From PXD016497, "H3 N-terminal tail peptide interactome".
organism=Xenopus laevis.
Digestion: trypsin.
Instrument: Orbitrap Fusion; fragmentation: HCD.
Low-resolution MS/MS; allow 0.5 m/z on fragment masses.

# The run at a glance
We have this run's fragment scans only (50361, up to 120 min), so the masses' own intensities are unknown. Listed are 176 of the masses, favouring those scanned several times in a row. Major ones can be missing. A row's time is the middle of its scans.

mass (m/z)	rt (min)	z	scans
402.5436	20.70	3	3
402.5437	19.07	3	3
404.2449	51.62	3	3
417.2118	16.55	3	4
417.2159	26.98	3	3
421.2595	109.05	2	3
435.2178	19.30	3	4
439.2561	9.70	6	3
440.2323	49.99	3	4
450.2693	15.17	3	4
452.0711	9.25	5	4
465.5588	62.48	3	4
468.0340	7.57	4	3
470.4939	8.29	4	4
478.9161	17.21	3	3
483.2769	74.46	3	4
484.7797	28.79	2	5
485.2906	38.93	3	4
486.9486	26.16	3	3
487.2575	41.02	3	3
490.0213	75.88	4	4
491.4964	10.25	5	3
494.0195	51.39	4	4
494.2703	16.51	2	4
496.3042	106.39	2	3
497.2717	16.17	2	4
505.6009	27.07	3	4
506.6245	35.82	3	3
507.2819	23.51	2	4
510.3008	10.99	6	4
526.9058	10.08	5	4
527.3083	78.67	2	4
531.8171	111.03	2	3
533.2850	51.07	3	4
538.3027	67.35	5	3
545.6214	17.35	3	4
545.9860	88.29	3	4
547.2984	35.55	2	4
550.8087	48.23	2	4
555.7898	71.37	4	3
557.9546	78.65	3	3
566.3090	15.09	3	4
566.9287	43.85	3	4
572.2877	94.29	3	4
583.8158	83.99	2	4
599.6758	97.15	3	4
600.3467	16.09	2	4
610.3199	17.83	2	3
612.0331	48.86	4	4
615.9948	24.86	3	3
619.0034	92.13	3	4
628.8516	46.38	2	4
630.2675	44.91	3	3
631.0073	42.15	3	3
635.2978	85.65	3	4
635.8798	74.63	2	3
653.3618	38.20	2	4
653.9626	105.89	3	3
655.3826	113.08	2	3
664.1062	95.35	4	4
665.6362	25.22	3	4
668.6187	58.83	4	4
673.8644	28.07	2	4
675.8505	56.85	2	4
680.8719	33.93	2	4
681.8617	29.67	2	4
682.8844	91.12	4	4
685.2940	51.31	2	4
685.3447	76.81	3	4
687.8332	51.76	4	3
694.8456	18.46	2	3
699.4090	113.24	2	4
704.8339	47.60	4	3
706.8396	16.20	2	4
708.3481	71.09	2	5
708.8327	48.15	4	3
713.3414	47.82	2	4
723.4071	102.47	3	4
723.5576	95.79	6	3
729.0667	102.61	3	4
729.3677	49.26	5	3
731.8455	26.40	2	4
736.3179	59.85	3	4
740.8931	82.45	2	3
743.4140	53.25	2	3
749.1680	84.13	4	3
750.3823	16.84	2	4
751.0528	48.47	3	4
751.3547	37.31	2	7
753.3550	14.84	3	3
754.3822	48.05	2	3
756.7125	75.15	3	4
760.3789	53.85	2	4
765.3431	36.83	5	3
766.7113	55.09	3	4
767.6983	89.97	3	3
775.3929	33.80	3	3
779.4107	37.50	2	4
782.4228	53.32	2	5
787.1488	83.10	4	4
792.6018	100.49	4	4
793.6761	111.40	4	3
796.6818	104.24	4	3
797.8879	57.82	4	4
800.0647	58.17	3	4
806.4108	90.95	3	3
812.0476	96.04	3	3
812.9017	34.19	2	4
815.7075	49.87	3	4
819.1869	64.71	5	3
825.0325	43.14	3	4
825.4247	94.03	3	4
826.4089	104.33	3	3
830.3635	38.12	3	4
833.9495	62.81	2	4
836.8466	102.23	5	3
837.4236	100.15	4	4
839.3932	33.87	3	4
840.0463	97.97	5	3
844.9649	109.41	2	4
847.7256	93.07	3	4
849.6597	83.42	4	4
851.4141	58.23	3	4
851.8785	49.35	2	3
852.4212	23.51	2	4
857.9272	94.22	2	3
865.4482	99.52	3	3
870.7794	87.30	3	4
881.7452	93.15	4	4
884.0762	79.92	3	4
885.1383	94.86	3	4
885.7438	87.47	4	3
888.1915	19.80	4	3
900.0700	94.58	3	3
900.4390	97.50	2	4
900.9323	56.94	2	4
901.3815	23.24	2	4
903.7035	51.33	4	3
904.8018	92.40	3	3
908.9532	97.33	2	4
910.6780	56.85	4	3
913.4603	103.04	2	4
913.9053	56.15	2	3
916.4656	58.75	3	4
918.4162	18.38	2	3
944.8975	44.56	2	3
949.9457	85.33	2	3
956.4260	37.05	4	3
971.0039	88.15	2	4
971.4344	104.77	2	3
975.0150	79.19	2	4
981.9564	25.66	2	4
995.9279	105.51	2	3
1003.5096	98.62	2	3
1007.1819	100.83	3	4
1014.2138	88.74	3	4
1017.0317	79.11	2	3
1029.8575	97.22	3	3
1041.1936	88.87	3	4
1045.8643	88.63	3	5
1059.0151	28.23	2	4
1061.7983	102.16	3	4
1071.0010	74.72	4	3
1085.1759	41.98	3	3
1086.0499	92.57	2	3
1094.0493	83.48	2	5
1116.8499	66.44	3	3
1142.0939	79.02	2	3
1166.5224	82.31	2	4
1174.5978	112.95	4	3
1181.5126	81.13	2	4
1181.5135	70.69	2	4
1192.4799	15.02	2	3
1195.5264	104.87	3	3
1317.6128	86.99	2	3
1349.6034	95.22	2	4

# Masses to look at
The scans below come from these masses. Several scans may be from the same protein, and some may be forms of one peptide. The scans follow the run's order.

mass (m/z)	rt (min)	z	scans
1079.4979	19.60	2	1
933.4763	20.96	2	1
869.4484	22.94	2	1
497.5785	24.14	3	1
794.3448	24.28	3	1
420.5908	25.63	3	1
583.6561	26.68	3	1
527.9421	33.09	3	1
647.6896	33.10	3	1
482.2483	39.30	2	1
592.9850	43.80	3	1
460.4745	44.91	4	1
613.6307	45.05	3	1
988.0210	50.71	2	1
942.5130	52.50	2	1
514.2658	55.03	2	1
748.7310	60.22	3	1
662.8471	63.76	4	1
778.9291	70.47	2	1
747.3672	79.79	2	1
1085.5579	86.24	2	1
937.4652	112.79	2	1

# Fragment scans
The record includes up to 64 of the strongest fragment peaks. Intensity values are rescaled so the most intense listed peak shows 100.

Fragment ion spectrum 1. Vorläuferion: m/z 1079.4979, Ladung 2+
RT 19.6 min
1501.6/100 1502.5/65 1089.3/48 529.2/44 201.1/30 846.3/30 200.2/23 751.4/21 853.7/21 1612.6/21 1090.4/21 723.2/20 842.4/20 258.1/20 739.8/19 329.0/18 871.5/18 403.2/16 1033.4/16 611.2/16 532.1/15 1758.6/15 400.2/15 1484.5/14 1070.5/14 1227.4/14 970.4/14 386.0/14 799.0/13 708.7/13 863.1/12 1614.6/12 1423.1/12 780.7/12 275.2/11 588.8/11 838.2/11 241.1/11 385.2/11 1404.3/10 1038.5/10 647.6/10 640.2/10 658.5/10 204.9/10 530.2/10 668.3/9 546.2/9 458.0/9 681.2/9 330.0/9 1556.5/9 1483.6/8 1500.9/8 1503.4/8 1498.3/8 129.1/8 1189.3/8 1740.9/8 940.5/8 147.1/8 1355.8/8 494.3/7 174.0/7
Putative peptide: TVAQEQPTDVGGEGEQEQQK
Confidence: almost certain, 99%
What each peak is:
y1-18	129.1
y1	147.1
b2	201.1
y2-17	258.1
y2	275.2
y3-18	385.2
b4	400.2
y3	403.2
b5	529.2
b5+i	530.2
y4	532.1
b6-17	640.2
y14^2	751.4
y7	846.3
b9	970.4
parent-18^2	1070.5
y10	1089.3
y10+i	1090.4
y14-18	1483.6
y14	1501.6
y14+i	1502.5
y16	1758.6

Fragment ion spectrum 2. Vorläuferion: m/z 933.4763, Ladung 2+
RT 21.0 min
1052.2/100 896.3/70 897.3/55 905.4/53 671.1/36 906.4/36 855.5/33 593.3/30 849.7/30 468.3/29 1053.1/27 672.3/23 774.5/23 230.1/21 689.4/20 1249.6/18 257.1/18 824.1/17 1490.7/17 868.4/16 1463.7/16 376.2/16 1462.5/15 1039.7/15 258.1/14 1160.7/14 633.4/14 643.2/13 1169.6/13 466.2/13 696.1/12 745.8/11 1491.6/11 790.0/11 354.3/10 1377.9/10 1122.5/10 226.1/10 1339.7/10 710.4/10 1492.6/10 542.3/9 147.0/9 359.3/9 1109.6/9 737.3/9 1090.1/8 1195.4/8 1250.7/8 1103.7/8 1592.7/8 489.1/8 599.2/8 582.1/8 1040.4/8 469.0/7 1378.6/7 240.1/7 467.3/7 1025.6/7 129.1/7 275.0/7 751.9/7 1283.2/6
Putative peptide: LASRGGEPQPQQQITQQ
Confidence: almost certain, 99%
What each peak is:
y1-18	129.1
y1	147.0
y2-18	257.1
y2	275.0
y3	376.2
b5-17	468.3
y4	489.1
b6	542.3
y5-18	599.2
a7	643.2
b7	671.1
b13^2	689.4
b14^2	745.8
b9	896.3
y10	1195.4
b12	1249.6
b12+i	1250.7
b14	1490.7
b14+i	1491.6

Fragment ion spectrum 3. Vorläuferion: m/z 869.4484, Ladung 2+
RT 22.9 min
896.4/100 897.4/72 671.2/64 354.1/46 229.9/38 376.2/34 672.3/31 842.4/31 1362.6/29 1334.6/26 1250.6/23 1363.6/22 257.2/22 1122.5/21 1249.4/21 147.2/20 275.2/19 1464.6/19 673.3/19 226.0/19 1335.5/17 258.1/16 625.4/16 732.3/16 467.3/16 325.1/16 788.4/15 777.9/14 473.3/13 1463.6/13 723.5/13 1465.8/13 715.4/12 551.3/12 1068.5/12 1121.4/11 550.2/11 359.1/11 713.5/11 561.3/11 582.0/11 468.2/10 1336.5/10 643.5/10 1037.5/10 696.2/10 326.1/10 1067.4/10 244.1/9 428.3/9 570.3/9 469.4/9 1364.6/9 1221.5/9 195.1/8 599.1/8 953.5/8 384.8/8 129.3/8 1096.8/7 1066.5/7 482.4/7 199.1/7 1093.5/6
Putative peptide: LASRGGEPQPQQITQQ
Confidence: almost certain, 99%
What each peak is:
y1	147.2
a3	244.1
y2-18	257.2
y2	275.2
y3-17	359.1
y3	376.2
b8^2	384.8
b4	428.3
b5-18	467.3
b11^2	561.3
b12^2	625.4
b7	671.2
b7+i	672.3
y7	842.4
b9	896.4
b9+i	897.4
y8-17	953.5
y9	1067.4
a11	1093.5
b11	1121.4
b12	1249.4
b13	1362.6
b13+i	1363.6
b14	1463.6

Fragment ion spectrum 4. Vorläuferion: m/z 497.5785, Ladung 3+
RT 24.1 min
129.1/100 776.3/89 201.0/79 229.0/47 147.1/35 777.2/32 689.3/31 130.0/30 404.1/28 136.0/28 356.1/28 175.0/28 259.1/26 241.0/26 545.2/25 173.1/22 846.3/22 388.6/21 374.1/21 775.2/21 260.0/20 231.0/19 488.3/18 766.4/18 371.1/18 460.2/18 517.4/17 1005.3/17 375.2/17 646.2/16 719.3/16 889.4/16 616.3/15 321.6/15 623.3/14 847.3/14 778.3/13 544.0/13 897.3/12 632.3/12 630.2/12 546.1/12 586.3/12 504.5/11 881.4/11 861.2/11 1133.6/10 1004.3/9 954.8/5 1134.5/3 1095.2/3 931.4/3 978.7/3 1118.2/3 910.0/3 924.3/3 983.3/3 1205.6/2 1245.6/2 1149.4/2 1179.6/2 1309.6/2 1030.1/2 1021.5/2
Putative peptide: VEEEDISGDLKEK
Confidence: almost certain, 99%
What each peak is:
y1-18	129.1
y1	147.1
a2	201.0
b2	229.0
y2-17 or y4^2	259.1
y7^2	388.6
y3	404.1
y5	632.3
y6	689.3
y7	776.3
y7+i	777.2
y8	889.4
y9	1004.3
y10	1133.6
y10+i	1134.5
y11-17	1245.6

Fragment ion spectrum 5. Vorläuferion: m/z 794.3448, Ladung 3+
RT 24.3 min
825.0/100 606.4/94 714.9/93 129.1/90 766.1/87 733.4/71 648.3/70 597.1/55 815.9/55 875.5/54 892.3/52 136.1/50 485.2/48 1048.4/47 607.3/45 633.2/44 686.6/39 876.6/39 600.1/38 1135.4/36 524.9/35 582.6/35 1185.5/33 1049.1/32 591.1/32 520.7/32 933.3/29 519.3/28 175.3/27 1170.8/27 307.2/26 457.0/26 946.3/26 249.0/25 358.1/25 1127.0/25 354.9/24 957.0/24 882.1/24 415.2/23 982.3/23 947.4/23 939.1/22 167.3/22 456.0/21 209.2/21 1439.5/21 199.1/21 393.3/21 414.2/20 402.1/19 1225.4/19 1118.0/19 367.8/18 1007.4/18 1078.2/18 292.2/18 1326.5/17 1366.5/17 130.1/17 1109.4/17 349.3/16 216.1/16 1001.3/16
Putative peptide: KNDMDEPPAGDYGVDEEEKSR
Confidence: almost certain, 99%
What each peak is:
immonium Y	136.1
y1	175.3
b3	358.1
y4	519.3
y9^2	524.9
y10^2	606.4
y5	648.3
b6	733.4
y15^2	825.0
y7	892.3
y9	1048.4
y20-18^2	1118.0
y20^2	1127.0
y11	1326.5
y12-17	1366.5

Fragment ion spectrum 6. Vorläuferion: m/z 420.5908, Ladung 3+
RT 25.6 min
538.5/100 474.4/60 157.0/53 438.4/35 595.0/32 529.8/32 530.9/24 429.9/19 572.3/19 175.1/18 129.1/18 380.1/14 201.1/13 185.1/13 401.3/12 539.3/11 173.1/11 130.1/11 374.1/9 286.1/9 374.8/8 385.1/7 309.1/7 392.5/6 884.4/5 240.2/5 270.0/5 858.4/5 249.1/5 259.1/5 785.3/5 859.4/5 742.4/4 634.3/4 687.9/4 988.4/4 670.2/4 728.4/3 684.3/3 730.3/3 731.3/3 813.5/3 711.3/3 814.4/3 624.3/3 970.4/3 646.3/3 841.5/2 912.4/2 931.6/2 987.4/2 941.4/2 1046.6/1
Putative peptide: ALSISHLHLIR
Confidence: almost certain, 99%
What each peak is:
y1-18 or a2	157.0
y1	175.1
b2	185.1
y3^2	201.1
y3	401.3
y7^2	438.4
y9^2 or y4	538.5
y10^2	595.0
b8-18	841.5

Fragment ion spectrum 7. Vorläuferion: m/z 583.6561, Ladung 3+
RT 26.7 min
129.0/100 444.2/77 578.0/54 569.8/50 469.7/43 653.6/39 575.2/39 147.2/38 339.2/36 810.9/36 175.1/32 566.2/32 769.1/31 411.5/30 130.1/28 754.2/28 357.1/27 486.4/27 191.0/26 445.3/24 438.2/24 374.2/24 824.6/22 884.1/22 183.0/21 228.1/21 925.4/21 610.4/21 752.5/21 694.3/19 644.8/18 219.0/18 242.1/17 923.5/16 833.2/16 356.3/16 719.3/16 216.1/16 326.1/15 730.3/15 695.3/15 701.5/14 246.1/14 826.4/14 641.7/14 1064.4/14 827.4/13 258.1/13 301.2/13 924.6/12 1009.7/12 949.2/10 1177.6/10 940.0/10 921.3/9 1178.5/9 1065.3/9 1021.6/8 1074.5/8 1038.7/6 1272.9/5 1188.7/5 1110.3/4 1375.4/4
Putative peptide: KLDRPPDTPAVDPTVK
Confidence: almost certain, 99%
What each peak is:
y1-18	129.0
y1	147.2
y2-18	228.1
b2	242.1
y2	246.1
b3-18	339.2
b3	357.1
b7^2	411.5
y4	444.2
y4+i	445.3
parent-18^3	578.0
b5	610.4
b12^2	653.6
b14^2	752.5
y14^2	754.2
y15^2	810.9
y8	826.4
b8	923.5
b8+i	924.6

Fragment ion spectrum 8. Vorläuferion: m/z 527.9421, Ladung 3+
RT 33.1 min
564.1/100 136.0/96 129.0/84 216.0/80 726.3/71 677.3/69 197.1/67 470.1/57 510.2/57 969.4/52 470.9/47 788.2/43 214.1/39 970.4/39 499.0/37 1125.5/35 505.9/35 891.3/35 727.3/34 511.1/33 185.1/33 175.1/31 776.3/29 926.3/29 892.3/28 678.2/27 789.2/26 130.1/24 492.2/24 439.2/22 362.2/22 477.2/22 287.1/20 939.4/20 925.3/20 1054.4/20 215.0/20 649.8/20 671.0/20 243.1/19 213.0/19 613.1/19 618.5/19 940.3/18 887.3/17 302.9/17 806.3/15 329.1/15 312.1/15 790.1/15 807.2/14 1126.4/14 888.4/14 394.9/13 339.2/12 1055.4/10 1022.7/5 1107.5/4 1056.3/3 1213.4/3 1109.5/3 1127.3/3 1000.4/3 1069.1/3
Putative peptide: QISQAYDVLSDSKK
Confidence: almost certain, 99%
What each peak is:
y1-18	129.0
immonium Y	136.0
a2	214.1
b3-17	312.1
b3	329.1
y6^2	339.2
y3	362.2
b4-18	439.2
y4	477.2
b9^2 or b5-18	510.2
y5	564.1
y12^2	671.0
y6	677.3
y6+i	678.2
y7	776.3
b7-18	788.2
b7-18+i	789.2
b7	806.3
b8-18	887.3
y8	891.3
b9-18	1000.4
y9	1054.4
y9+i	1055.4
y10-18	1107.5
y10	1125.5
y10+i	1126.4

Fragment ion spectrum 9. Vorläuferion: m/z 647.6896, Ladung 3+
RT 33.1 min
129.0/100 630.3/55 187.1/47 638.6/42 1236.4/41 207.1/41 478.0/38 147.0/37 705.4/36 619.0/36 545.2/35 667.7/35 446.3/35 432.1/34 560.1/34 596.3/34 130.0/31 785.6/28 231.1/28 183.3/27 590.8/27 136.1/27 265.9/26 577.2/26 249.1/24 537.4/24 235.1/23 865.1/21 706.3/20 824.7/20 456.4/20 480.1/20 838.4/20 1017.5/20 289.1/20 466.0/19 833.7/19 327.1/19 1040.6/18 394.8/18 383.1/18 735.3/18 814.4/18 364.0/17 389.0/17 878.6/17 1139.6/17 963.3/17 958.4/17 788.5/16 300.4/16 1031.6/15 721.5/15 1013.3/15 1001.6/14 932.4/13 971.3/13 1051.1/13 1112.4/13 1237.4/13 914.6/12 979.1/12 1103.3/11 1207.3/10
Putative peptide: HQVIVQPVDHLQEATVK
Confidence: almost certain, 99%
What each peak is:
y1-18	129.0
y1	147.0
b3^2	183.3
b2-17	249.1
b2	265.9
b5^2	289.1
y7^2	394.8
b4	478.0
b5 or b10^2	577.2
y11^2	619.0
b6	705.4
b6+i	706.3
y7	788.5
y15^2	838.4
y9	1040.6
y10	1139.6
y11	1236.4
y11+i	1237.4

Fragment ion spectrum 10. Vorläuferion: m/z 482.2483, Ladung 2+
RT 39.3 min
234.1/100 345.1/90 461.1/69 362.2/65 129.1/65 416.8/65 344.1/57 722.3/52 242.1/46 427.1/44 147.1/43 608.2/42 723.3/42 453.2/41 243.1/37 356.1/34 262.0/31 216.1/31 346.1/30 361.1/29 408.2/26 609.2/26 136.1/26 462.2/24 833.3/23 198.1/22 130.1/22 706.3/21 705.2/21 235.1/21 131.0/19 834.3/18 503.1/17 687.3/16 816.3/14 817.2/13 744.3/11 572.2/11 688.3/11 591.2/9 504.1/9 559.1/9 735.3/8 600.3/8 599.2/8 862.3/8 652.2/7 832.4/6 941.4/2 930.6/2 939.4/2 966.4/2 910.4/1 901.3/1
Putative peptide: [+42.0106]-AQNFVQSK
Confidence: almost certain, 99%
What each peak is:
y1-18	129.1
y1	147.1
y2	234.1
b2	242.1
b3	356.1
y3	362.2
y4	461.1
y4+i	462.2
b4	503.1
y5	608.2
y6	722.3
y7-18	832.4
y7-17	833.3

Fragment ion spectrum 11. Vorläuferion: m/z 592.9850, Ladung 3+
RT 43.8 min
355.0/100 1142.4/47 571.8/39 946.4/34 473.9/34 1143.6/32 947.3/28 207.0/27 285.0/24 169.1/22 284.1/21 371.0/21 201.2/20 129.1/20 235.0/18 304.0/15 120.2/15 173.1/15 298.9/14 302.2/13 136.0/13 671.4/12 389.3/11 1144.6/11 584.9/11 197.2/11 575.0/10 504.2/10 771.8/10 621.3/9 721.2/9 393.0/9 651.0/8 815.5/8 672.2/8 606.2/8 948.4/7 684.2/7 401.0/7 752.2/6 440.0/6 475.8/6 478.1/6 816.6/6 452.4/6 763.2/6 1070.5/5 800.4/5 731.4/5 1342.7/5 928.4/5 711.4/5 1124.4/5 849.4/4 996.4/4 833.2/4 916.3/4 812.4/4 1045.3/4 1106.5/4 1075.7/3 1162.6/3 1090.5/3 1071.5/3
Putative peptide: FSSITVPVPKDTQTEK
Confidence: almost certain, 99%
What each peak is:
y1-18	129.1
a2	207.0
b2	235.0
b3-18 or y5^2	304.0
y8^2	473.9
y10^2	571.8
y5	606.2
y11^2	621.3
y12^2	672.2
y6	721.2
y14^2	771.8
y15^2	815.5
y7	849.4
b9	928.4
y8	946.4
y9	1045.3
y10	1142.4
y10+i	1143.6
y12	1342.7

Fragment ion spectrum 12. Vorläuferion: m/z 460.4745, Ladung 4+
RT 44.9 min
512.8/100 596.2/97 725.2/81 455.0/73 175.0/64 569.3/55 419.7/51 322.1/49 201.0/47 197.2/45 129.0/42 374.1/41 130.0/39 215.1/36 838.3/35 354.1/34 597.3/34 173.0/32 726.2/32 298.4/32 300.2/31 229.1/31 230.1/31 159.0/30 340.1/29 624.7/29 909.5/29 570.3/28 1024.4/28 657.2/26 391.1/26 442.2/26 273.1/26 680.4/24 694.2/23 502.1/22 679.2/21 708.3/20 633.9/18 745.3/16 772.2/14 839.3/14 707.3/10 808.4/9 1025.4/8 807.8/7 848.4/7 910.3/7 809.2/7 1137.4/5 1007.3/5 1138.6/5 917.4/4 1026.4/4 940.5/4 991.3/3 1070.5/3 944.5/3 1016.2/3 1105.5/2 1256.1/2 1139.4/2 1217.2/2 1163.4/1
Putative peptide: SGQTQAELDALEHHFR
Confidence: almost certain, 99%
What each peak is:
y1	175.0
b3	273.1
y2	322.1
b4	374.1
y6^2	419.7
y3-17	442.2
b5	502.1
y8^2	512.8
y9^2	569.3
y4	596.2
y4+i	597.3
y10-18^2	624.7
y10^2	633.9
y5-18	707.3
y5-17	708.3
y5	725.2
y5+i	726.2
y6	838.3
y6+i	839.3
y14^2	848.4
y7	909.5
y7+i	910.3
y8-17	1007.3
y8	1024.4
y8+i	1025.4
y9	1137.4
y9+i	1138.6

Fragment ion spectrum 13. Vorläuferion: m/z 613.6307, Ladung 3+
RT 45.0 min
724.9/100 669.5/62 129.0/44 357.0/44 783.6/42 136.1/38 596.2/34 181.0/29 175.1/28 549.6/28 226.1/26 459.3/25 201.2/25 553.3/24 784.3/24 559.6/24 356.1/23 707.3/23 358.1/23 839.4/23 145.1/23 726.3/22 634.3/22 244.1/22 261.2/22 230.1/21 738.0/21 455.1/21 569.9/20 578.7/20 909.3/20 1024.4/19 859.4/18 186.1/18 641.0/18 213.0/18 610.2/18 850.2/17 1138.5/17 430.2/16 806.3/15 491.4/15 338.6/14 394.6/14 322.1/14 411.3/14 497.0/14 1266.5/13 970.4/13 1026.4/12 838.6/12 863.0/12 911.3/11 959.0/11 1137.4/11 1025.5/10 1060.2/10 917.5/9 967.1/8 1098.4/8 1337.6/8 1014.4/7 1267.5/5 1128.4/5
Same neutral mass as scan 12, at another charge and at about the same time. Recurring here: scan 12's y1, y2, y4, y6, y7, y8, y9 and y10^2.
Putative peptide: SGQTQAELDALEHHFR
Confidence: almost certain, 99%
What each peak is:
b2	145.1
y1	175.1
y2	322.1
b4-18	356.1
b4-17	357.0
y3	459.3
y4	596.2
y10^2	634.3
y11^2	669.5
y5-18	707.3
y13^2	783.6
y6	838.6
y7	909.3
y8	1024.4
y8+i	1025.5
y9	1137.4
y10	1266.5
y10+i	1267.5
y11	1337.6

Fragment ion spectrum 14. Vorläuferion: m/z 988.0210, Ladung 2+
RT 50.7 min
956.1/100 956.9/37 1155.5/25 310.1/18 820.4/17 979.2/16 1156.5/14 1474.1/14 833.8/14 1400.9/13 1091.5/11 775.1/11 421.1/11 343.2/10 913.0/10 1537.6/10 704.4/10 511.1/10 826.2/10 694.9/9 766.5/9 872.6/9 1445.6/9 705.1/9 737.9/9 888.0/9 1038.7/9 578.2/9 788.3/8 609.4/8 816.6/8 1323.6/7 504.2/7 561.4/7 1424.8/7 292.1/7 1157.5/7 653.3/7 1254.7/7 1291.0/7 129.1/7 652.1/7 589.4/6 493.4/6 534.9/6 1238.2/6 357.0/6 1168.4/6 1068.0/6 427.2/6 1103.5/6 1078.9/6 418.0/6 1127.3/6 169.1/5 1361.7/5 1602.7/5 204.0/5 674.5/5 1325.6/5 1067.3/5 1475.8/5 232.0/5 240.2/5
Putative peptide: VNGRPLEM[+15.9949]IEPATLQYK
Confidence: almost certain, 99%
What each peak is:
y1-18	129.1
y2-18	292.1
y2	310.1
y3-17	421.1
b4	427.2
b10^2	578.2
a6	609.4
y5	652.1
b7	766.5
y13^2	775.1
y7	820.4
y15-18^2	872.6
parent-18^2	979.2
b10	1155.5
b10+i	1156.5
b12	1323.6
b13	1424.8
b14	1537.6

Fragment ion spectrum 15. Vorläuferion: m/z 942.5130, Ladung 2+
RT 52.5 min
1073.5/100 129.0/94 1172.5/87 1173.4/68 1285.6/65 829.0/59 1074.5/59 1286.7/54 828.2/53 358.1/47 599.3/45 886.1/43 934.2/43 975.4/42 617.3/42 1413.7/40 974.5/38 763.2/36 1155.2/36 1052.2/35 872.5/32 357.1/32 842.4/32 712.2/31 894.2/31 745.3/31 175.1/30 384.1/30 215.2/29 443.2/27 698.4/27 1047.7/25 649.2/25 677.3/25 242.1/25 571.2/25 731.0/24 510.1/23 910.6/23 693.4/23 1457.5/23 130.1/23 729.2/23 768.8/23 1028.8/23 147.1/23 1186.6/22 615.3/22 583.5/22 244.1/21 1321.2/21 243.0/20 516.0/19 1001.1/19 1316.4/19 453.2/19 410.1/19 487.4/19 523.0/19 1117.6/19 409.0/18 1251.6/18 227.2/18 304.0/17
Putative peptide: IEDLQLVVNDKSQNLR
Confidence: almost certain, 99%
What each peak is:
y1	175.1
a2	215.2
b3	358.1
y3-18	384.1
a4	443.2
b4-18	453.2
a5	571.2
b5	599.3
y5	617.3
y12-18^2	698.4
b6	712.2
y6	745.3
y7-18	842.4
y15^2	886.1
b8	910.6
y8	974.5
y9	1073.5
y9+i	1074.5
y10	1172.5
y10+i	1173.4
y11	1285.6
y11+i	1286.7
y12	1413.7

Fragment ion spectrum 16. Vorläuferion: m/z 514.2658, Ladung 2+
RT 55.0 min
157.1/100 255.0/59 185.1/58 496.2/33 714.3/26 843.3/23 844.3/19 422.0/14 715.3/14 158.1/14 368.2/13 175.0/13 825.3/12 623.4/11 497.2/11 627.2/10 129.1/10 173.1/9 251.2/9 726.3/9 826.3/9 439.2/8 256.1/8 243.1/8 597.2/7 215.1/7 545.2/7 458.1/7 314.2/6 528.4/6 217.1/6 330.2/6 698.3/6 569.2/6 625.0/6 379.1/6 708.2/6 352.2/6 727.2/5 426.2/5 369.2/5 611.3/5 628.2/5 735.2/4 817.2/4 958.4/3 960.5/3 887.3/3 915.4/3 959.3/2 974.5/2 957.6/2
Putative peptide: ALESMGALHV
Confidence: almost certain, 99%
What each peak is:
a2	157.1
b2	185.1
y2	255.0
y3	368.2
y4	439.2
y5	496.2
y5+i	497.2
y6	627.2
y6+i	628.2
y7	714.3
y7+i	715.3
y8-18	825.3
y8	843.3

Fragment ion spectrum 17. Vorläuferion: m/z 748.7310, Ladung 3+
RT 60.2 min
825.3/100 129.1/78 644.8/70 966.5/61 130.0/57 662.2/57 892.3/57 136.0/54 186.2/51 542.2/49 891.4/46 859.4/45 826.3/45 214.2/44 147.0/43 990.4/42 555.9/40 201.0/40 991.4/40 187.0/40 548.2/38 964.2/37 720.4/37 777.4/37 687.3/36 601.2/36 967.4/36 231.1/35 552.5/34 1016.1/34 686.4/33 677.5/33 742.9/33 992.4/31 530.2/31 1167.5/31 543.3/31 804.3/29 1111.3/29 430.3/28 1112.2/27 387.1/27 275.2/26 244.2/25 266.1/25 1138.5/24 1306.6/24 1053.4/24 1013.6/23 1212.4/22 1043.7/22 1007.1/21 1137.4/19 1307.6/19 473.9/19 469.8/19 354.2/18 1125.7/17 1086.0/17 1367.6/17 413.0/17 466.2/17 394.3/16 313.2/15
Putative peptide: NVVHQLSVSLNDLYNGTSRK
Confidence: almost certain, 99%
What each peak is:
y1-18	129.1
immonium Y	136.0
y1	147.0
b2	214.2
b3	313.2
y7^2	413.0
y8^2	469.8
b10-18^2 or y5-18	530.2
y5	548.2
y17^3 or b12-18^2	644.8
y6	662.2
parent-18^3	742.9
y14^2	777.4
y7	825.3
y7+i	826.3
y17^2	966.5
y18-18^2	1007.1
y18^2	1016.1
y9	1053.4
y10	1167.5
b12	1306.6
b12+i	1307.6
y12	1367.6

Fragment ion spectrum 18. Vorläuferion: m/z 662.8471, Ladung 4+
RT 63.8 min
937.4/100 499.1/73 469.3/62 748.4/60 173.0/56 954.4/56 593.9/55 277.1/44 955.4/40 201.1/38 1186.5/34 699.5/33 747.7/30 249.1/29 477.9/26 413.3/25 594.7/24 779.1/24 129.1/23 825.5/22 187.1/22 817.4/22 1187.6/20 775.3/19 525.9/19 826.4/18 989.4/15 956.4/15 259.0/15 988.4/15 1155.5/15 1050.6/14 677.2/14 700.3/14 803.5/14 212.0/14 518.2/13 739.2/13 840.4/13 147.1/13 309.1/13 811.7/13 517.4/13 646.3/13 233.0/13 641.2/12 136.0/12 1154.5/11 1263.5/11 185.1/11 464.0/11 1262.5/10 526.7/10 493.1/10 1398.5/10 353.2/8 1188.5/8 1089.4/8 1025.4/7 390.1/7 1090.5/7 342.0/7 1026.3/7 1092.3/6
Putative peptide: AEPVRPIFDEPPNPTNVEETLKR
Confidence: almost certain, 99%
What each peak is:
a2	173.0
b2	201.1
b5^2	277.1
y13^3	499.1
y4	517.4
y10^2	593.9
y5	646.3
y12^2 or y18^3	699.5
y13^2	747.7
y6	775.3
y14-18^2	803.5
b22^3	825.5
b17^2	937.4
y8	988.4
b9	1025.4
y9	1089.4
y9+i	1090.5
b10	1154.5
y10	1186.5
y10+i	1187.6

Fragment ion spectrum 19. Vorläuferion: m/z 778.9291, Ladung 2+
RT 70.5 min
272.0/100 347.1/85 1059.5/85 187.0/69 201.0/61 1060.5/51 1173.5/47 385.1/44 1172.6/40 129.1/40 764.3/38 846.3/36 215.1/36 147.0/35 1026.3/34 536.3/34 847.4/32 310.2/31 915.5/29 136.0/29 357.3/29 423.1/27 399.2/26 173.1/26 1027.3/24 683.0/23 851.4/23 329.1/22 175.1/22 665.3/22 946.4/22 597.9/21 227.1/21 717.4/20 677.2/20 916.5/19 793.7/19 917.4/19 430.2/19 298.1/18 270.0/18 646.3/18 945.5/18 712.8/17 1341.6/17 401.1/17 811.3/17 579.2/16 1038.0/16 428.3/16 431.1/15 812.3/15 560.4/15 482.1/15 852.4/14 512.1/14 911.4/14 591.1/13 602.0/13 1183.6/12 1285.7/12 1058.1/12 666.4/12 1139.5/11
Putative peptide: AEALINVEASEAIVK
Confidence: almost certain, 99%
What each peak is:
y1-18	129.1
y1	147.0
a2	173.1
b2	201.0
b3	272.0
b4	385.1
y4	430.2
y6	646.3
y7	717.4
y8	846.3
b9	911.4
y9	945.5
y10	1059.5
y10+i	1060.5
y11	1172.6
y12	1285.7

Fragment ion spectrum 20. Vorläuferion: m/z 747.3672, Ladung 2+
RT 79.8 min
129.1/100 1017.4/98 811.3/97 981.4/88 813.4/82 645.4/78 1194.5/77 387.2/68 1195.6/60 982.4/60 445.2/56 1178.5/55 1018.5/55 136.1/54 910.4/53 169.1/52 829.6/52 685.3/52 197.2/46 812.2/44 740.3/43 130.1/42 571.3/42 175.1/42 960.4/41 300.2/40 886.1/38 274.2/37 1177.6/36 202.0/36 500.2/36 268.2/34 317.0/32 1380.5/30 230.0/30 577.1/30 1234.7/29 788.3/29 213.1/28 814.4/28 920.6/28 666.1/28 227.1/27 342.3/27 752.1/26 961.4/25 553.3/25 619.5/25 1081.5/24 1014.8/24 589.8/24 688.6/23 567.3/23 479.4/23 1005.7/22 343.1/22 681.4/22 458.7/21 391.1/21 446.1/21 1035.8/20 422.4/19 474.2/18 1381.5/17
Putative peptide: SNDPVAVAYADMLK
Confidence: almost certain, 99%
What each peak is:
y1-18	129.1
immonium Y	136.1
b2	202.0
b3	317.0
y3	391.1
b6-17	567.3
y5	577.1
b7-17	666.1
y6	740.3
y7	811.3
y7+i	812.2
y8	910.4
y9	981.4
y9+i	982.4
y11	1177.6
b12	1234.7

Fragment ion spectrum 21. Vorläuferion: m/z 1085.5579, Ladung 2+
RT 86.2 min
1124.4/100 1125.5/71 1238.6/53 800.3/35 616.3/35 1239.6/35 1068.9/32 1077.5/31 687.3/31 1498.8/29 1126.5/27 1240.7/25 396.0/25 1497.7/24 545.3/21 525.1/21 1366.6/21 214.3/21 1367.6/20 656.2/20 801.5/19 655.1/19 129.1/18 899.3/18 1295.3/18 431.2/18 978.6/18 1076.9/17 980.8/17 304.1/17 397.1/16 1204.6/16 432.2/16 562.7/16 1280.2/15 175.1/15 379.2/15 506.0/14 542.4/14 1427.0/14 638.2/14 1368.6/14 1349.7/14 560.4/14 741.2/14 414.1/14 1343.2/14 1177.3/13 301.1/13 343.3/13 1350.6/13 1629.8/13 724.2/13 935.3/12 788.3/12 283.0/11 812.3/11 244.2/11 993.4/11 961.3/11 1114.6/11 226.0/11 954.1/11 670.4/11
Putative peptide: QLTAQMMQNPQVLAALQER
Confidence: almost certain, 99%
What each peak is:
y1	175.1
y2	304.1
b3	343.3
b4-18	396.0
b4	414.1
b5-17	525.1
b5	542.4
y4	545.3
y10^2	562.7
y5	616.3
b6-18	655.1
b6-17	656.2
y6	687.3
y7	800.3
y8	899.3
parent-17^2	1077.5
y10	1124.4
y10+i	1125.5
y11	1238.6
y11+i	1239.6
y12	1366.6
y12+i	1367.6
y13	1497.7

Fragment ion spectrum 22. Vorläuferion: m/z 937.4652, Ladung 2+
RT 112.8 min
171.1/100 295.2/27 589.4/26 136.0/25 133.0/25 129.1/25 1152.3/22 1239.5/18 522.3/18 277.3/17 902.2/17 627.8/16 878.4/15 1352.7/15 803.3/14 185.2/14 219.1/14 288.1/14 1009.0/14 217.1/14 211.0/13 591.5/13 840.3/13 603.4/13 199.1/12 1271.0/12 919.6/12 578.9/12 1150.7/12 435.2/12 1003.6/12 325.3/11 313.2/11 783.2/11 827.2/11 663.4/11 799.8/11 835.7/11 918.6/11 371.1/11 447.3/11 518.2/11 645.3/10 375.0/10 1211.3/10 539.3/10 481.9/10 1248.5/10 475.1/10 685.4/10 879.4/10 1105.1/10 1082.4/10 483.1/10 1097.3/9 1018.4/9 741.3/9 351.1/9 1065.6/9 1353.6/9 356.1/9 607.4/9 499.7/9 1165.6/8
Putative peptide: no peptide assigned

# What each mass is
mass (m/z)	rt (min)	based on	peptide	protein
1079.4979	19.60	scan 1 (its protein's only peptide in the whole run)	TVAQEQPTDVGGEGEQEQQK	coq3.L (rests on one peptide)
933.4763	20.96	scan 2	LASRGGEPQPQQQITQQ	chd4.L
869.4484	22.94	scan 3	LASRGGEPQPQQITQQ	a variant or close relative of chd4.L
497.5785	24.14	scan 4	VEEEDISGDLKEK	nap1l1-a
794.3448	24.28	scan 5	KNDMDEPPAGDYGVDEEEKSR	chd4.L
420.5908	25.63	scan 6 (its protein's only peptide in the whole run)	ALSISHLHLIR	Uncharacterized protein (A0A974D0V4) (rests on one peptide)
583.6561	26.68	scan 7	KLDRPPDTPAVDPTVK	chd4.L
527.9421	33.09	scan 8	QISQAYDVLSDSKK	dnaja4.L
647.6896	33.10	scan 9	HQVIVQPVDHLQEATVK	MGC86492 protein (Q66IN5)
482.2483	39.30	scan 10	[+42.0106]-AQNFVQSK	Glutaredoxin-1 (A0A974E3Z5)
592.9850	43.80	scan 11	FSSITVPVPKDTQTEK	atp5pd.L
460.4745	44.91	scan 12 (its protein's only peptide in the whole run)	SGQTQAELDALEHHFR	Hyaluronan/mRNA-binding protein domain-containing protein (A0A974D466) (rests on one peptide)
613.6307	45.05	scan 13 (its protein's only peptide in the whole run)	SGQTQAELDALEHHFR	Hyaluronan/mRNA-binding protein domain-containing protein (A0A974D466) (rests on one peptide)
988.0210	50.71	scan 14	VNGRPLEM[+15.9949]IEPATLQYK	rps16.S
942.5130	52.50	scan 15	IEDLQLVVNDKSQNLR	psmc5.S
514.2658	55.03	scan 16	ALESMGALHV	Glutaredoxin-1 (A0A974E3Z5)
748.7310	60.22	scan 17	NVVHQLSVSLNDLYNGTSRK	dnaja4.L
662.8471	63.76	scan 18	AEPVRPIFDEPPNPTNVEETLKR	Tropomodulin 2 (A0A974DCJ1)
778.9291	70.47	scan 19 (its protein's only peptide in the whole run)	AEALINVEASEAIVK	atp5f1d.L (rests on one peptide)
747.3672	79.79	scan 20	SNDPVAVAYADMLK	Tropomodulin 2 (A0A974DCJ1)
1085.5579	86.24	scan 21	QLTAQMMQNPQVLAALQER	nap1l1-a (or a close relative)
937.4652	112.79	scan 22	unlabelled	-

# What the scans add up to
- Scans 2, 3, 5 and 7: 4 peptides of Chromodomain helicase DNA binding protein 4 L homeolog isoform X1 (chd4.L, A0A8J0T5U5) or of its close relatives.
- Scans 4 and 21: 2 peptides of Nucleosome assembly protein 1-like 1-A (nap1l1-a, Q4U0Y4). These scans cover residues 38-56 and 137-149 of its 392 residues. 1 of the peptides could also come from a close relative.
- Scans 8 and 17: 2 peptides of DnaJ heat shock protein family (Hsp40) member A4 L homeolog (dnaja4.L, Q7SZ03). These scans cover residues 47-60 and 107-126 of its 397 residues.
- Scans 10 and 16: 2 peptides of Glutaredoxin-1 (XELAEV_18008060mg, A0A974E3Z5). These scans cover residues 2-9 and 126-135 of its 135 residues.
- Scans 18 and 20: 2 peptides of Tropomodulin 2 (XELAEV_18018206mg, A0A974DCJ1). These scans cover residues 162-184 and 231-244 of its 606 residues.